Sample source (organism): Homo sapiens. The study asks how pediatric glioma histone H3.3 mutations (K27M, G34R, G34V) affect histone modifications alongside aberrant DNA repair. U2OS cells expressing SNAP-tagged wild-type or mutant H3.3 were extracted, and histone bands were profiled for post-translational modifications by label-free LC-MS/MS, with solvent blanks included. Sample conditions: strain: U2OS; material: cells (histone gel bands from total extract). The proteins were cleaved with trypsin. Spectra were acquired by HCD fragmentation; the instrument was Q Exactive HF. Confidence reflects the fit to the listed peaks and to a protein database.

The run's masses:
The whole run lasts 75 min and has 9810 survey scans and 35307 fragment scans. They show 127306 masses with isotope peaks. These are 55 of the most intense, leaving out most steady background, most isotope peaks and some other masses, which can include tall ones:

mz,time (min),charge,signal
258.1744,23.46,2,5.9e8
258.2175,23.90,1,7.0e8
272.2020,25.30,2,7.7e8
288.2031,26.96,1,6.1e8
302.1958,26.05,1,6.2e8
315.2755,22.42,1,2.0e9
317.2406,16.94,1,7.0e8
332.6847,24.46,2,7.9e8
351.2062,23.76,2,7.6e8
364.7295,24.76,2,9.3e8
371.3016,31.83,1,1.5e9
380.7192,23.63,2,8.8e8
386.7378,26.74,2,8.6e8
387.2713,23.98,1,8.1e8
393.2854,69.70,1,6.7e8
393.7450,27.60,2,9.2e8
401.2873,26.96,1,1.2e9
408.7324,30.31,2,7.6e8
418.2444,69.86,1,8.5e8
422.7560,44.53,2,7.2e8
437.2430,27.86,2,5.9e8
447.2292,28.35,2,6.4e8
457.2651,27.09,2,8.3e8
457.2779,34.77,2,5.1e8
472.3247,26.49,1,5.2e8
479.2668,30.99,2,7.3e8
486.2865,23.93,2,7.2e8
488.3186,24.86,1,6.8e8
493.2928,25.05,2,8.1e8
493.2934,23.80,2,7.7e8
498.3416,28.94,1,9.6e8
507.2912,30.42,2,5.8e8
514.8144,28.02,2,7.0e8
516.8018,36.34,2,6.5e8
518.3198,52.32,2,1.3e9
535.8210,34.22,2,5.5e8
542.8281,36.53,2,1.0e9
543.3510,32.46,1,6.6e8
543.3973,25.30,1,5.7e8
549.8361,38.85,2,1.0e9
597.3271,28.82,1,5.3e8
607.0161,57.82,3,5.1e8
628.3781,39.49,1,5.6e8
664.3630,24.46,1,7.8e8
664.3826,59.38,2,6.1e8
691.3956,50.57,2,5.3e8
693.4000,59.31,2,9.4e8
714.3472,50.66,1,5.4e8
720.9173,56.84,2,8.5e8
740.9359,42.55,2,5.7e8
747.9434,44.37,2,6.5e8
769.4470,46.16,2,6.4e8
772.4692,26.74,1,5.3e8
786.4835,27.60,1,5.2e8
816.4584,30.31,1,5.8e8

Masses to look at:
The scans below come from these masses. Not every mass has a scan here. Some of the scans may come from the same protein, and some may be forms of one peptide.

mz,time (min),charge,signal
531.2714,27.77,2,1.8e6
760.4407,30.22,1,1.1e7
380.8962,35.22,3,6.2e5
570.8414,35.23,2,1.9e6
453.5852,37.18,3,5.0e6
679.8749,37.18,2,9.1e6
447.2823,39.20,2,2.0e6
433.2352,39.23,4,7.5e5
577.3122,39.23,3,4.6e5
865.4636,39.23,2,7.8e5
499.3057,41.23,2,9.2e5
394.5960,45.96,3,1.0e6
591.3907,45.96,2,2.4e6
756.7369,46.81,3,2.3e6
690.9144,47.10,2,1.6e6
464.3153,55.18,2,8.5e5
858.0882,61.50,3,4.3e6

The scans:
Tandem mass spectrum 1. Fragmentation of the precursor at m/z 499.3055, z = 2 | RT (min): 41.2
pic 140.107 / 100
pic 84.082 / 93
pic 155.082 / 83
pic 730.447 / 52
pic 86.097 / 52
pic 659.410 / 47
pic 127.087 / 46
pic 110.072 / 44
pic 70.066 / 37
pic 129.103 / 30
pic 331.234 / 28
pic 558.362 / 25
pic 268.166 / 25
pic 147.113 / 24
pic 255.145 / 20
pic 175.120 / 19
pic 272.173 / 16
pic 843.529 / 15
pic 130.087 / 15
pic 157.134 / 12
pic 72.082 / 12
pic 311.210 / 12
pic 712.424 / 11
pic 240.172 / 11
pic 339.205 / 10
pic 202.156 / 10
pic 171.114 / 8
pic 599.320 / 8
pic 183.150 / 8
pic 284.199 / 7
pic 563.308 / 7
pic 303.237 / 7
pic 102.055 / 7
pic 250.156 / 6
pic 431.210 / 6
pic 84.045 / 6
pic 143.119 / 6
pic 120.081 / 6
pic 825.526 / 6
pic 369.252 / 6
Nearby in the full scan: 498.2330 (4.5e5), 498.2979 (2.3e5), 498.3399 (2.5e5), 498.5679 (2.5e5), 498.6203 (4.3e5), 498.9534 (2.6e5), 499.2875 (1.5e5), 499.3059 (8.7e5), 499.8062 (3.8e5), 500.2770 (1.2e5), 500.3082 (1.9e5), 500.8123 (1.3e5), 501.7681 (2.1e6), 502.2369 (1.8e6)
Fragment ions: 70.07 (P immonium), 84.08 (K-NH3 immonium), 86.10 (L/I immonium), 127.09 (a_2), 129.10 (y_1-H2O), 130.09 (y_1-NH3), 143.12 (int(GI-CO)), 147.11 (y_1), 155.08 (b_2), 171.11 (int(GI)), 240.17 (a_3), 250.16 (b_3-H2O), 268.17 (b_3), 311.21 (a_4), 331.23 (y_2), 339.21 (b_4), 558.36 (y_5), 659.41 (y_6), 730.45 (y_7), 825.53 (y_8-H2O), 843.53 (y_8)
Putative peptide: GPLATGGIK(+56.03)K 90%
Source protein: Translation machinery-associated protein 7 (TMA7, Q9Y2S6) (or a close relative)

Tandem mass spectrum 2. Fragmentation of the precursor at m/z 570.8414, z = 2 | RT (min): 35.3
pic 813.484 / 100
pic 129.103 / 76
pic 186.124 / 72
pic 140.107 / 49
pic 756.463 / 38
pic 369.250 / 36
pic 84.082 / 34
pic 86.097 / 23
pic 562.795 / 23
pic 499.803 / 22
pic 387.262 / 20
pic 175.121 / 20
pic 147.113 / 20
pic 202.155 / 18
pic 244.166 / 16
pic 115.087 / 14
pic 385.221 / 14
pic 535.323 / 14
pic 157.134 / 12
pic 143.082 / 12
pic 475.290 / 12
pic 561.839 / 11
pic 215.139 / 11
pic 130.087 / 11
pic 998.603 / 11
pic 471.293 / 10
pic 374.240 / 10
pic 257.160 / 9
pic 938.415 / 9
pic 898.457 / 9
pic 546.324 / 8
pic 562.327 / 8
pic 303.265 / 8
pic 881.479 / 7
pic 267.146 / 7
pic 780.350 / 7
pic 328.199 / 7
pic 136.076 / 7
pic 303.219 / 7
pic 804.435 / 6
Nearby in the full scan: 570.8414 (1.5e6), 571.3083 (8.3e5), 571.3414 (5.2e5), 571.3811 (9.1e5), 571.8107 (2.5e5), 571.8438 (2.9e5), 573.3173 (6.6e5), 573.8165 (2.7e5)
Fragment ions: 84.08 (K-NH3 immonium), 86.10 (L/I immonium), 115.09 (a_2), 129.10 (y_1-H2O), 130.09 (y_1-NH3), 143.08 (b_2), 147.11 (y_1), 186.12 (int(GK)), 257.16 (int(AGK)), 328.20 (b_4), 374.24 (y_4), 385.22 (b_5), 471.29 (y_10^2), 475.29 (y_5), 499.80 (y_11^2), 535.32 (y_12^2), 546.32 (y_6), 561.84 (prec-H2O^2), 562.33 (prec-NH3^2), 756.46 (y_8), 813.48 (y_9), 881.48 (b_11), 998.60 (y_11)
Putative peptide: AAGKGPLATGGIK 99%
Source protein: Translation machinery-associated protein 7 (TMA7, Q9Y2S6)

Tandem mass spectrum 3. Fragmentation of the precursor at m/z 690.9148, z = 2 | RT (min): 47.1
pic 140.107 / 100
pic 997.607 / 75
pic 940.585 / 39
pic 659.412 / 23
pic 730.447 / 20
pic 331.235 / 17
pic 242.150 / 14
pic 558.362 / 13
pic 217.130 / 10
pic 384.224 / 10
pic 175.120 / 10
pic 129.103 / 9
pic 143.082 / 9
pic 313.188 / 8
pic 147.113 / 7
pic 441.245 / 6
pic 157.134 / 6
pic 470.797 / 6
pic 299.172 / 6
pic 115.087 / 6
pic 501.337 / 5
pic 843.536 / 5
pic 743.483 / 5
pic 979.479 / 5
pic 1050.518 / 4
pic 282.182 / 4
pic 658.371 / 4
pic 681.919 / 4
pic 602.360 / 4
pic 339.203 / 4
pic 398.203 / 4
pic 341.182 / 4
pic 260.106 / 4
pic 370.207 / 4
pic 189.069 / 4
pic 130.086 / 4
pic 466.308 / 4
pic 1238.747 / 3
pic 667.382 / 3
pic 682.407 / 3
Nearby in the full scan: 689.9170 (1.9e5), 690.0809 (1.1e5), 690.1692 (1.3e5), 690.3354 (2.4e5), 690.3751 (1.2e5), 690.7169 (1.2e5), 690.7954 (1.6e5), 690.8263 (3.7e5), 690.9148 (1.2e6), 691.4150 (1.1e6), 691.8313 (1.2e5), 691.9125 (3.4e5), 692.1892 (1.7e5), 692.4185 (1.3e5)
Compared with scan 1, this peptide measures about 383.22 Da heavier. The peaks in common include scan 1's y_1, y_2, y_5, y_6, y_7 and y_8.
Fragment ions: 115.09 (a_2), 129.10 (y_1-H2O), 130.09 (y_1-NH3), 143.08 (b_2), 147.11 (y_1), 242.15 (int(GK(+56.03))), 282.18 (int(PLA)), 299.17 (int(GK(+56.03)G)), 313.19 (int(AGK(+56.03))), 331.24 (y_2), 339.20 (int(K(+56.03)GP)), 370.21 (int(AGK(+56.03)G)), 384.22 (b_4), 441.25 (b_5), 470.80 (y_9^2), 501.34 (y_4), 558.36 (y_5), 659.41 (y_6), 682.41 (prec-NH3^2), 730.45 (y_7), 843.54 (y_8), 940.59 (y_9), 997.61 (y_10), 1238.75 (y_12)
Putative peptide: AAGK(+56.03)GPLATGGIK(+56.03)K 90%
Source protein: Translation machinery-associated protein 7 (TMA7, Q9Y2S6)

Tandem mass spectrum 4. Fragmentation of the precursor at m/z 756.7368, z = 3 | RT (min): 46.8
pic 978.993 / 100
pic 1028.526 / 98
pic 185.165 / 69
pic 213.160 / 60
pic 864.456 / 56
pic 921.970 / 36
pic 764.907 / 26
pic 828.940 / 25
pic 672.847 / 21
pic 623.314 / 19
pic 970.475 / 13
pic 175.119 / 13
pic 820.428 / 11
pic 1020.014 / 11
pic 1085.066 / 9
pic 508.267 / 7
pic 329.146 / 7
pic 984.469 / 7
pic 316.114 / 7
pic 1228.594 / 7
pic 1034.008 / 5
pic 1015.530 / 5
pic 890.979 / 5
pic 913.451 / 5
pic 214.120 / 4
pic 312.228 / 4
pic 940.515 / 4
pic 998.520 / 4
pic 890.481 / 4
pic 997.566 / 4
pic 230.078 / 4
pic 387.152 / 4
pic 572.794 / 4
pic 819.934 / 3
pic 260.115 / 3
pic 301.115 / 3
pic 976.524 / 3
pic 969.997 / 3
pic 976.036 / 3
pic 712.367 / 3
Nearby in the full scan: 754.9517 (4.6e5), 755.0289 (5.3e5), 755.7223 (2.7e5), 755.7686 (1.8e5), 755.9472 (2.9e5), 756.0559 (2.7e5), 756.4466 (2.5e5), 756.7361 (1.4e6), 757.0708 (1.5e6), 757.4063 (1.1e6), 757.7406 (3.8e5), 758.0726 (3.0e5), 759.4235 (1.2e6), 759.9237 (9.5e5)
Fragment ions: 175.12 (y_1), 185.17 (a_2), 213.16 (b_2), 214.12 (int(VN)), 230.08 (int(ND)), 301.12 (int(NDA)), 312.23 (b_3), 329.15 (int(VND)), 508.27 (y_8^2), 572.79 (y_9^2), 623.31 (y_10^2), 672.85 (y_11^2), 764.91 (y_12^2), 819.93 (y_13-H2O^2), 820.43 (y_13-NH3^2), 828.94 (y_13^2), 864.46 (y_14^2), 913.45 (y_15-NH3^2), 921.97 (y_15^2), 970.48 (y_16-NH3^2), 978.99 (y_16^2), 1015.53 (y_8), 1020.01 (y_17-NH3^2), 1028.53 (y_17^2), 1085.07 (y_18^2), 1228.59 (y_10-NH3)
Putative peptide: VLVNDAQK(+56.03)VTEGQQERLER 90%
Source protein: Transcription intermediary factor 1-beta (TRIM28, Q13263)

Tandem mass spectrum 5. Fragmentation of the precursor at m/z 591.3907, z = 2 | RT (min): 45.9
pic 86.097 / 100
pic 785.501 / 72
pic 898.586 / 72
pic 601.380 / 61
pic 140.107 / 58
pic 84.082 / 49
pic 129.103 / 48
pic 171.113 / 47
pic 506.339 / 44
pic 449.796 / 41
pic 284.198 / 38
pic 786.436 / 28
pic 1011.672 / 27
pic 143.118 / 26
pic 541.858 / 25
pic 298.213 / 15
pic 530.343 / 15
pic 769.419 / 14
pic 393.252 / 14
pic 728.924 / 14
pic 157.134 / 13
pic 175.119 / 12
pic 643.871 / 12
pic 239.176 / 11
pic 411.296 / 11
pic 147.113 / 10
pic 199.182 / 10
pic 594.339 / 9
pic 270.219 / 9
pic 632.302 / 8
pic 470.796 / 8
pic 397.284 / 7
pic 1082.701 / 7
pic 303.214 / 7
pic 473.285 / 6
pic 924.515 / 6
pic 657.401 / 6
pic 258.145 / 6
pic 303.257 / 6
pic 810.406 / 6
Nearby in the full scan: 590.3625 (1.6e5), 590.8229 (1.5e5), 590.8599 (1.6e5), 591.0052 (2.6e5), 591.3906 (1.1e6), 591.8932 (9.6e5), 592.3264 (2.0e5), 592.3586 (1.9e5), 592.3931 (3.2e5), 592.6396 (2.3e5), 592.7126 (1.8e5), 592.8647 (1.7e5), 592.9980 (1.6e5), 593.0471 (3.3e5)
Fragment ions: 84.08 (K-NH3 immonium), 86.10 (L/I immonium), 129.10 (y_1-H2O), 143.12 (a_2), 147.11 (y_1), 171.11 (b_2), 270.22 (int(LK(+56.03)-CO)), 284.20 (b_3), 298.21 (int(LK(+56.03))), 303.21 (y_2), 393.25 (y_6^2), 397.28 (b_4), 411.30 (int(ILK(+56.03))), 449.80 (y_7^2), 506.34 (y_8^2), 530.34 (y_4), 541.86 (y_9^2), 601.38 (y_5), 785.50 (y_6), 898.59 (y_7), 1011.67 (y_8), 1082.70 (y_9)
Putative peptide: VAILK(+56.03)ANLRK 90%
Source protein: Transitional endoplasmic reticulum ATPase (VCP, P55072)

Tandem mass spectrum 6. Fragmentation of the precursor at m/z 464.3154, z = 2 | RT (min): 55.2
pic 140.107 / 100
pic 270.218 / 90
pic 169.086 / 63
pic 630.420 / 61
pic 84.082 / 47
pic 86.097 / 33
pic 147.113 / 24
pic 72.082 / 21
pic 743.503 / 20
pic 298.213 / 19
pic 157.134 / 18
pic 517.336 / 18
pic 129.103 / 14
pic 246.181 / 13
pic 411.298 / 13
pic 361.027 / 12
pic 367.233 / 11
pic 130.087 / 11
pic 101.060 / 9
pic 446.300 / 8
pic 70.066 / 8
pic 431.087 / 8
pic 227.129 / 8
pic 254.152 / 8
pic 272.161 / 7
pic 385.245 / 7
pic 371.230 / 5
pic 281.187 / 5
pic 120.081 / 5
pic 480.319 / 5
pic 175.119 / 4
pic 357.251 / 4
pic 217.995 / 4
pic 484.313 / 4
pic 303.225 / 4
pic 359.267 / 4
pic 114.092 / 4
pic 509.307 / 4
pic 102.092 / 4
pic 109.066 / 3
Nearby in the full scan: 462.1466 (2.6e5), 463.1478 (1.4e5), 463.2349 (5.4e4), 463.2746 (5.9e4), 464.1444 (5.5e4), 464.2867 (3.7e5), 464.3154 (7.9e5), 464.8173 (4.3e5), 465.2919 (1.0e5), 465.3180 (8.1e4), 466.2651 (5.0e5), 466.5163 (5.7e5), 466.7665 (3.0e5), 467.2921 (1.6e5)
Fragment ions: 72.08 (V immonium), 84.08 (K-NH3 immonium), 86.10 (L/I immonium), 129.10 (y_1-H2O), 130.09 (y_1-NH3), 147.11 (y_1), 157.13 (a_1), 246.18 (y_2), 254.15 (int(LAS-H2O)), 270.22 (a_2), 272.16 (int(LAS)), 281.19 (b_2-NH3), 298.21 (b_2), 359.27 (y_3), 371.23 (int(ASLV)), 385.25 (int(LLAS)), 411.30 (b_3), 446.30 (y_4), 517.34 (y_5), 630.42 (y_6), 743.50 (y_7)
Putative peptide: K(+56.03)LLASLVK 90%
Source protein: Transcription intermediary factor 1-beta (TRIM28, Q13263)

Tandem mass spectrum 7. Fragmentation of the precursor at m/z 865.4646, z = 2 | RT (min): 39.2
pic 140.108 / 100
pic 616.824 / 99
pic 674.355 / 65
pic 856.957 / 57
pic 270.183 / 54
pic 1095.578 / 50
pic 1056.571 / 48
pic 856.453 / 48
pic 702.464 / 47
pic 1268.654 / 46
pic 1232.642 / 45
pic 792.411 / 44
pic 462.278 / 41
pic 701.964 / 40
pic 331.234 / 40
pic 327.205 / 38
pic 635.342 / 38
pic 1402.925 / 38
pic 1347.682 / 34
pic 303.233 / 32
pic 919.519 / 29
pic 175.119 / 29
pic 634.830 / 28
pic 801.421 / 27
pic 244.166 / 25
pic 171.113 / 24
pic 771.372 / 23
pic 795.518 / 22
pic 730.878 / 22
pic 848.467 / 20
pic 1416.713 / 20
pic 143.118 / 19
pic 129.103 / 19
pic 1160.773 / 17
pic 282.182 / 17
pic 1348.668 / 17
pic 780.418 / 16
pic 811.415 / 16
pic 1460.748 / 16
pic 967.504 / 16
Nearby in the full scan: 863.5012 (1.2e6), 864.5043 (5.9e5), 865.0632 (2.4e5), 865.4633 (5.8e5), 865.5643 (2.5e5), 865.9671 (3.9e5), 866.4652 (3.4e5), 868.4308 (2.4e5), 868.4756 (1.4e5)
Fragment ions: 129.10 (y_1-H2O), 143.12 (a_2), 171.11 (b_2), 270.18 (b_3), 331.23 (y_2), 462.28 (y_3), 616.82 (y_10^2), 634.83 (b_12^2), 674.36 (y_5), 730.88 (y_12^2), 780.42 (y_13^2), 792.41 (b_14^2), 811.42 (y_6), 856.45 (prec-H2O^2), 856.96 (prec-NH3^2), 919.52 (b_9), 967.50 (y_7), 1056.57 (b_10), 1095.58 (y_9), 1232.64 (y_10), 1268.65 (b_12), 1347.68 (y_11), 1460.75 (y_12)
Putative peptide: GLVLDHGARHPDMK(+56.03)K 90%
Source protein: T-complex protein 1 subunit zeta (CCT6A, P40227) (or a close relative)

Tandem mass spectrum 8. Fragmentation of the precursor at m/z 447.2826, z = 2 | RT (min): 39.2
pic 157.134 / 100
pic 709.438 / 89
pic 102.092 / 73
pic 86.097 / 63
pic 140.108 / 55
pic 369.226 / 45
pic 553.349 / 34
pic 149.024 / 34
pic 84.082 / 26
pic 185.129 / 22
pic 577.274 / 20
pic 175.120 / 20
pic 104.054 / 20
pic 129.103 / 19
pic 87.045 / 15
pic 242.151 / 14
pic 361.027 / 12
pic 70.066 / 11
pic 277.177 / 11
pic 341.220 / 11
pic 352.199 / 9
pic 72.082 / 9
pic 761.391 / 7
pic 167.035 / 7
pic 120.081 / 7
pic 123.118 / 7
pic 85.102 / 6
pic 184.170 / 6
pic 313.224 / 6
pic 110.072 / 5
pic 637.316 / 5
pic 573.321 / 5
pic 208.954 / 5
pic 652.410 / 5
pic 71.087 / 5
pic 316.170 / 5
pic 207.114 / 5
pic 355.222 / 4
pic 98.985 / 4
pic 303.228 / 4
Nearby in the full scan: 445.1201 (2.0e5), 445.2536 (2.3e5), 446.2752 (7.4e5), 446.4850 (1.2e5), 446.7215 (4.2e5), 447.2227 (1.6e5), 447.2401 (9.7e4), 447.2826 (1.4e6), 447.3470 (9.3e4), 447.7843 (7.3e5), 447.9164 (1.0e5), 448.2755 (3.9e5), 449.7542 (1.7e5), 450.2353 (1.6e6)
Fragment ions: 70.07 (P immonium), 72.08 (V immonium), 86.10 (L/I immonium), 157.13 (a_2), 175.12 (y_1), 185.13 (b_2), 242.15 (b_3), 277.18 (y_4^2), 313.22 (a_4), 341.22 (b_4), 352.20 (y_3-NH3), 355.22 (y_6^2), 369.23 (y_3), 553.35 (y_4), 652.41 (y_5), 709.44 (y_6)
Putative peptide: AIGVK(+56.03)PPR 90%
Source protein: Transitional endoplasmic reticulum ATPase (VCP, P55072)

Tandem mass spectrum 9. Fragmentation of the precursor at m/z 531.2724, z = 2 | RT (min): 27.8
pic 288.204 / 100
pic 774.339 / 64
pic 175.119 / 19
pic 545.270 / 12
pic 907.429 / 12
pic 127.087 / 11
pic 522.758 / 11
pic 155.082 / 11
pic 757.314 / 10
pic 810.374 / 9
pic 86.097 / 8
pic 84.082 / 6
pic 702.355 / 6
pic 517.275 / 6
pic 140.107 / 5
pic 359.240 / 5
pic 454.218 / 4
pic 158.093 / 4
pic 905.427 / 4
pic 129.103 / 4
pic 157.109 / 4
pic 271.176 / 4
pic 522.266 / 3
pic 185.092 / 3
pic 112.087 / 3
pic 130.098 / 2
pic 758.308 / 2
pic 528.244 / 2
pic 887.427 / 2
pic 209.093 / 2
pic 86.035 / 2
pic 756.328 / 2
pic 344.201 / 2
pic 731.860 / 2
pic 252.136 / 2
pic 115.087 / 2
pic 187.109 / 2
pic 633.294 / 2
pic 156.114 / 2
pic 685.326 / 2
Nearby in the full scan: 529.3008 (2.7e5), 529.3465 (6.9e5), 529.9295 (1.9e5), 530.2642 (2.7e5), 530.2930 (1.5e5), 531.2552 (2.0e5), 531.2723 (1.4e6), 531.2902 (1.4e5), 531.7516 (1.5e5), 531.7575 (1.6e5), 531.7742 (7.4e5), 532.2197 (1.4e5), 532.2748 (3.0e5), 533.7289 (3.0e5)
Fragment ions: 86.10 (L/I immonium), 112.09 (R-NH3 immonium), 157.11 (y_1-H2O), 158.09 (y_1-NH3), 175.12 (y_1), 187.11 (int(SV)), 271.18 (y_2-NH3), 288.20 (y_2), 517.28 (y_4), 522.27 (prec-H2O^2), 522.76 (prec-NH3^2), 528.24 (b_5-NH3), 545.27 (b_5), 756.33 (b_7-H2O), 757.31 (b_7-NH3), 774.34 (b_7), 887.43 (b_8), 905.43 (y_8)
Putative peptide: RSVSDNDIR 99%
Source protein: Transitional endoplasmic reticulum ATPase (VCP, P55072)

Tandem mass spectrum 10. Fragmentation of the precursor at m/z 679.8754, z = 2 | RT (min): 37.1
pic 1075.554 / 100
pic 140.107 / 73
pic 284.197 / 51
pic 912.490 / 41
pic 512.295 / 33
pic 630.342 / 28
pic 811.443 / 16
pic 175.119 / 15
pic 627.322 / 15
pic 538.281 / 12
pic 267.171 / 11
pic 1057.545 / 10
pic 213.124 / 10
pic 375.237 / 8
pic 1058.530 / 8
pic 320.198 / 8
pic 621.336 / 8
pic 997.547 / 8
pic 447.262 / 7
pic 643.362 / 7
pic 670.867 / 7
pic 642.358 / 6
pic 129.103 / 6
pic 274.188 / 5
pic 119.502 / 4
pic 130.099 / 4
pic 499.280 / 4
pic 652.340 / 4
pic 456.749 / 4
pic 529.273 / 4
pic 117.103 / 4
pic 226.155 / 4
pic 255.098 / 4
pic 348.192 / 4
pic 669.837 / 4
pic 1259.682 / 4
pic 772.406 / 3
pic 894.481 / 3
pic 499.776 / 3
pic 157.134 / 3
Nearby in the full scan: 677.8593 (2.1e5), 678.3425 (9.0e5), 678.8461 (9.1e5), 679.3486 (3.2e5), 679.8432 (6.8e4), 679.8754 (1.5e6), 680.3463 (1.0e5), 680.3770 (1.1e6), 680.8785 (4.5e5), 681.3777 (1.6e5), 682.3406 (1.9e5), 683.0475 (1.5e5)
Fragment ions: 175.12 (y_1), 267.17 (b_2-NH3), 274.19 (y_2), 284.20 (b_2), 320.20 (int(K(+56.03)Y-CO)), 348.19 (int(K(+56.03)Y)), 375.24 (y_3), 447.26 (b_3), 456.75 (y_7^2), 512.30 (y_4), 529.27 (y_8-H2O^2), 538.28 (y_8^2), 621.34 (y_9-H2O^2), 627.32 (y_5), 630.34 (y_9^2), 670.87 (prec-H2O^2), 811.44 (y_6), 894.48 (y_7-H2O), 912.49 (y_7), 1057.55 (y_8-H2O), 1058.53 (y_8-NH3), 1075.55 (y_8), 1259.68 (y_9)
Putative peptide: VK(+56.03)YTK(+56.03)DHTVR 90%
Source protein: Transcription intermediary factor 1-beta (TRIM28, Q13263)

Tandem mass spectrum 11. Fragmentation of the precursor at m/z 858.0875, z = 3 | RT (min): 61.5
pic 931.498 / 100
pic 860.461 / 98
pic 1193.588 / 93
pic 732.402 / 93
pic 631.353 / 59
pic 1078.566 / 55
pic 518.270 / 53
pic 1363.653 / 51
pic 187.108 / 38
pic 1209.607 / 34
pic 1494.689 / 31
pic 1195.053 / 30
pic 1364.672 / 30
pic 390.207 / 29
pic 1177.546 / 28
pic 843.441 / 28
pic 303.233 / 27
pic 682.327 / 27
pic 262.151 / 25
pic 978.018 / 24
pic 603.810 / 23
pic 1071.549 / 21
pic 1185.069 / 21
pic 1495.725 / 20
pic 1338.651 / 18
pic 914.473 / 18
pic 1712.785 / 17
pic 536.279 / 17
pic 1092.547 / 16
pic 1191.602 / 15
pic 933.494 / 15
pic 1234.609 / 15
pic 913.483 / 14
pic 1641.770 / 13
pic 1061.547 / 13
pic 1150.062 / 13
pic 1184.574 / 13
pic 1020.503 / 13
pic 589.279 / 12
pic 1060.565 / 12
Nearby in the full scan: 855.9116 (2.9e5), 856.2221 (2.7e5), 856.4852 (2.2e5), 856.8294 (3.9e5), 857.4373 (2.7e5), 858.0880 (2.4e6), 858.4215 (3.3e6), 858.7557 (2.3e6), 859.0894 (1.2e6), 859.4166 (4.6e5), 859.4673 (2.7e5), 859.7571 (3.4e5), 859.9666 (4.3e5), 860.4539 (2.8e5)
Fragment ions: 187.11 (b_2), 262.15 (y_2), 390.21 (y_3), 518.27 (y_4), 536.28 (b_9^2), 631.35 (y_5), 682.33 (b_11^2), 732.40 (y_6), 843.44 (y_7-NH3), 860.46 (y_7), 913.48 (y_8-H2O), 914.47 (y_8-NH3), 931.50 (y_8), 978.02 (y_15^2), 1060.57 (y_9-H2O), 1061.55 (y_9-NH3), 1071.55 (b_9), 1078.57 (y_9), 1092.55 (y_17^2), 1150.06 (y_18^2), 1184.57 (y_19-H2O^2), 1185.07 (y_19-NH3^2), 1191.60 (y_10-H2O), 1193.59 (y_19^2), 1209.61 (y_10), 1234.61 (b_10), 1338.65 (y_11), 1363.65 (b_11), 1494.69 (b_12), 1641.77 (b_13), 1712.79 (b_14)
Putative peptide: SVSDNDIRK(+56.03)YEMFAQTLQQSR 90%
Source protein: Transitional endoplasmic reticulum ATPase (VCP, P55072)

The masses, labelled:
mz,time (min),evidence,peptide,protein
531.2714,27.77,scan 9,RSVSDNDIR,VCP
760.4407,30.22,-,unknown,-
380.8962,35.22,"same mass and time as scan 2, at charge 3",AAGKGPLATGGIK,TMA7
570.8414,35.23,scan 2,AAGKGPLATGGIK,TMA7
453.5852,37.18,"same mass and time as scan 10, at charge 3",VK(+56.03)YTK(+56.03)DHTVR,TRIM28
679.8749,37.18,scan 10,VK(+56.03)YTK(+56.03)DHTVR,TRIM28
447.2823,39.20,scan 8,AIGVK(+56.03)PPR,VCP
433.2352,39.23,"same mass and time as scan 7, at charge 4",GLVLDHGARHPDMK(+56.03)K,CCT6A (or a close relative)
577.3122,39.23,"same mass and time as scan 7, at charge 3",GLVLDHGARHPDMK(+56.03)K,CCT6A (or a close relative)
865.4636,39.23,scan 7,GLVLDHGARHPDMK(+56.03)K,CCT6A (or a close relative)
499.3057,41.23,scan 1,GPLATGGIK(+56.03)K,TMA7 (or a close relative)
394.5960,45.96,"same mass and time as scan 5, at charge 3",VAILK(+56.03)ANLRK,VCP
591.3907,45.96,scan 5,VAILK(+56.03)ANLRK,VCP
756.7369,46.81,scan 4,VLVNDAQK(+56.03)VTEGQQERLER,TRIM28
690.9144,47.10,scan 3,AAGK(+56.03)GPLATGGIK(+56.03)K,TMA7
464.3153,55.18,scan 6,K(+56.03)LLASLVK,TRIM28
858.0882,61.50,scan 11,SVSDNDIRK(+56.03)YEMFAQTLQQSR,VCP

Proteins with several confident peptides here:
- Scans 1, 2 and 3: 3 peptides of Translation machinery-associated protein 7 (TMA7, Q9Y2S6). These scans cover residues 47-60 of its 64 residues. 1 of the peptides could also come from a close relative.
- Scans 4, 6 and 10: 3 peptides of Transcription intermediary factor 1-beta (TRIM28, Q13263). These scans cover residues 184-193, 254-261 and 312-330 of its 835 residues.
- Scans 5, 8, 9 and 11: 4 peptides of Transitional endoplasmic reticulum ATPase (VCP, P55072). These scans cover residues 232-239, 654-663 and 745-766 of its 806 residues.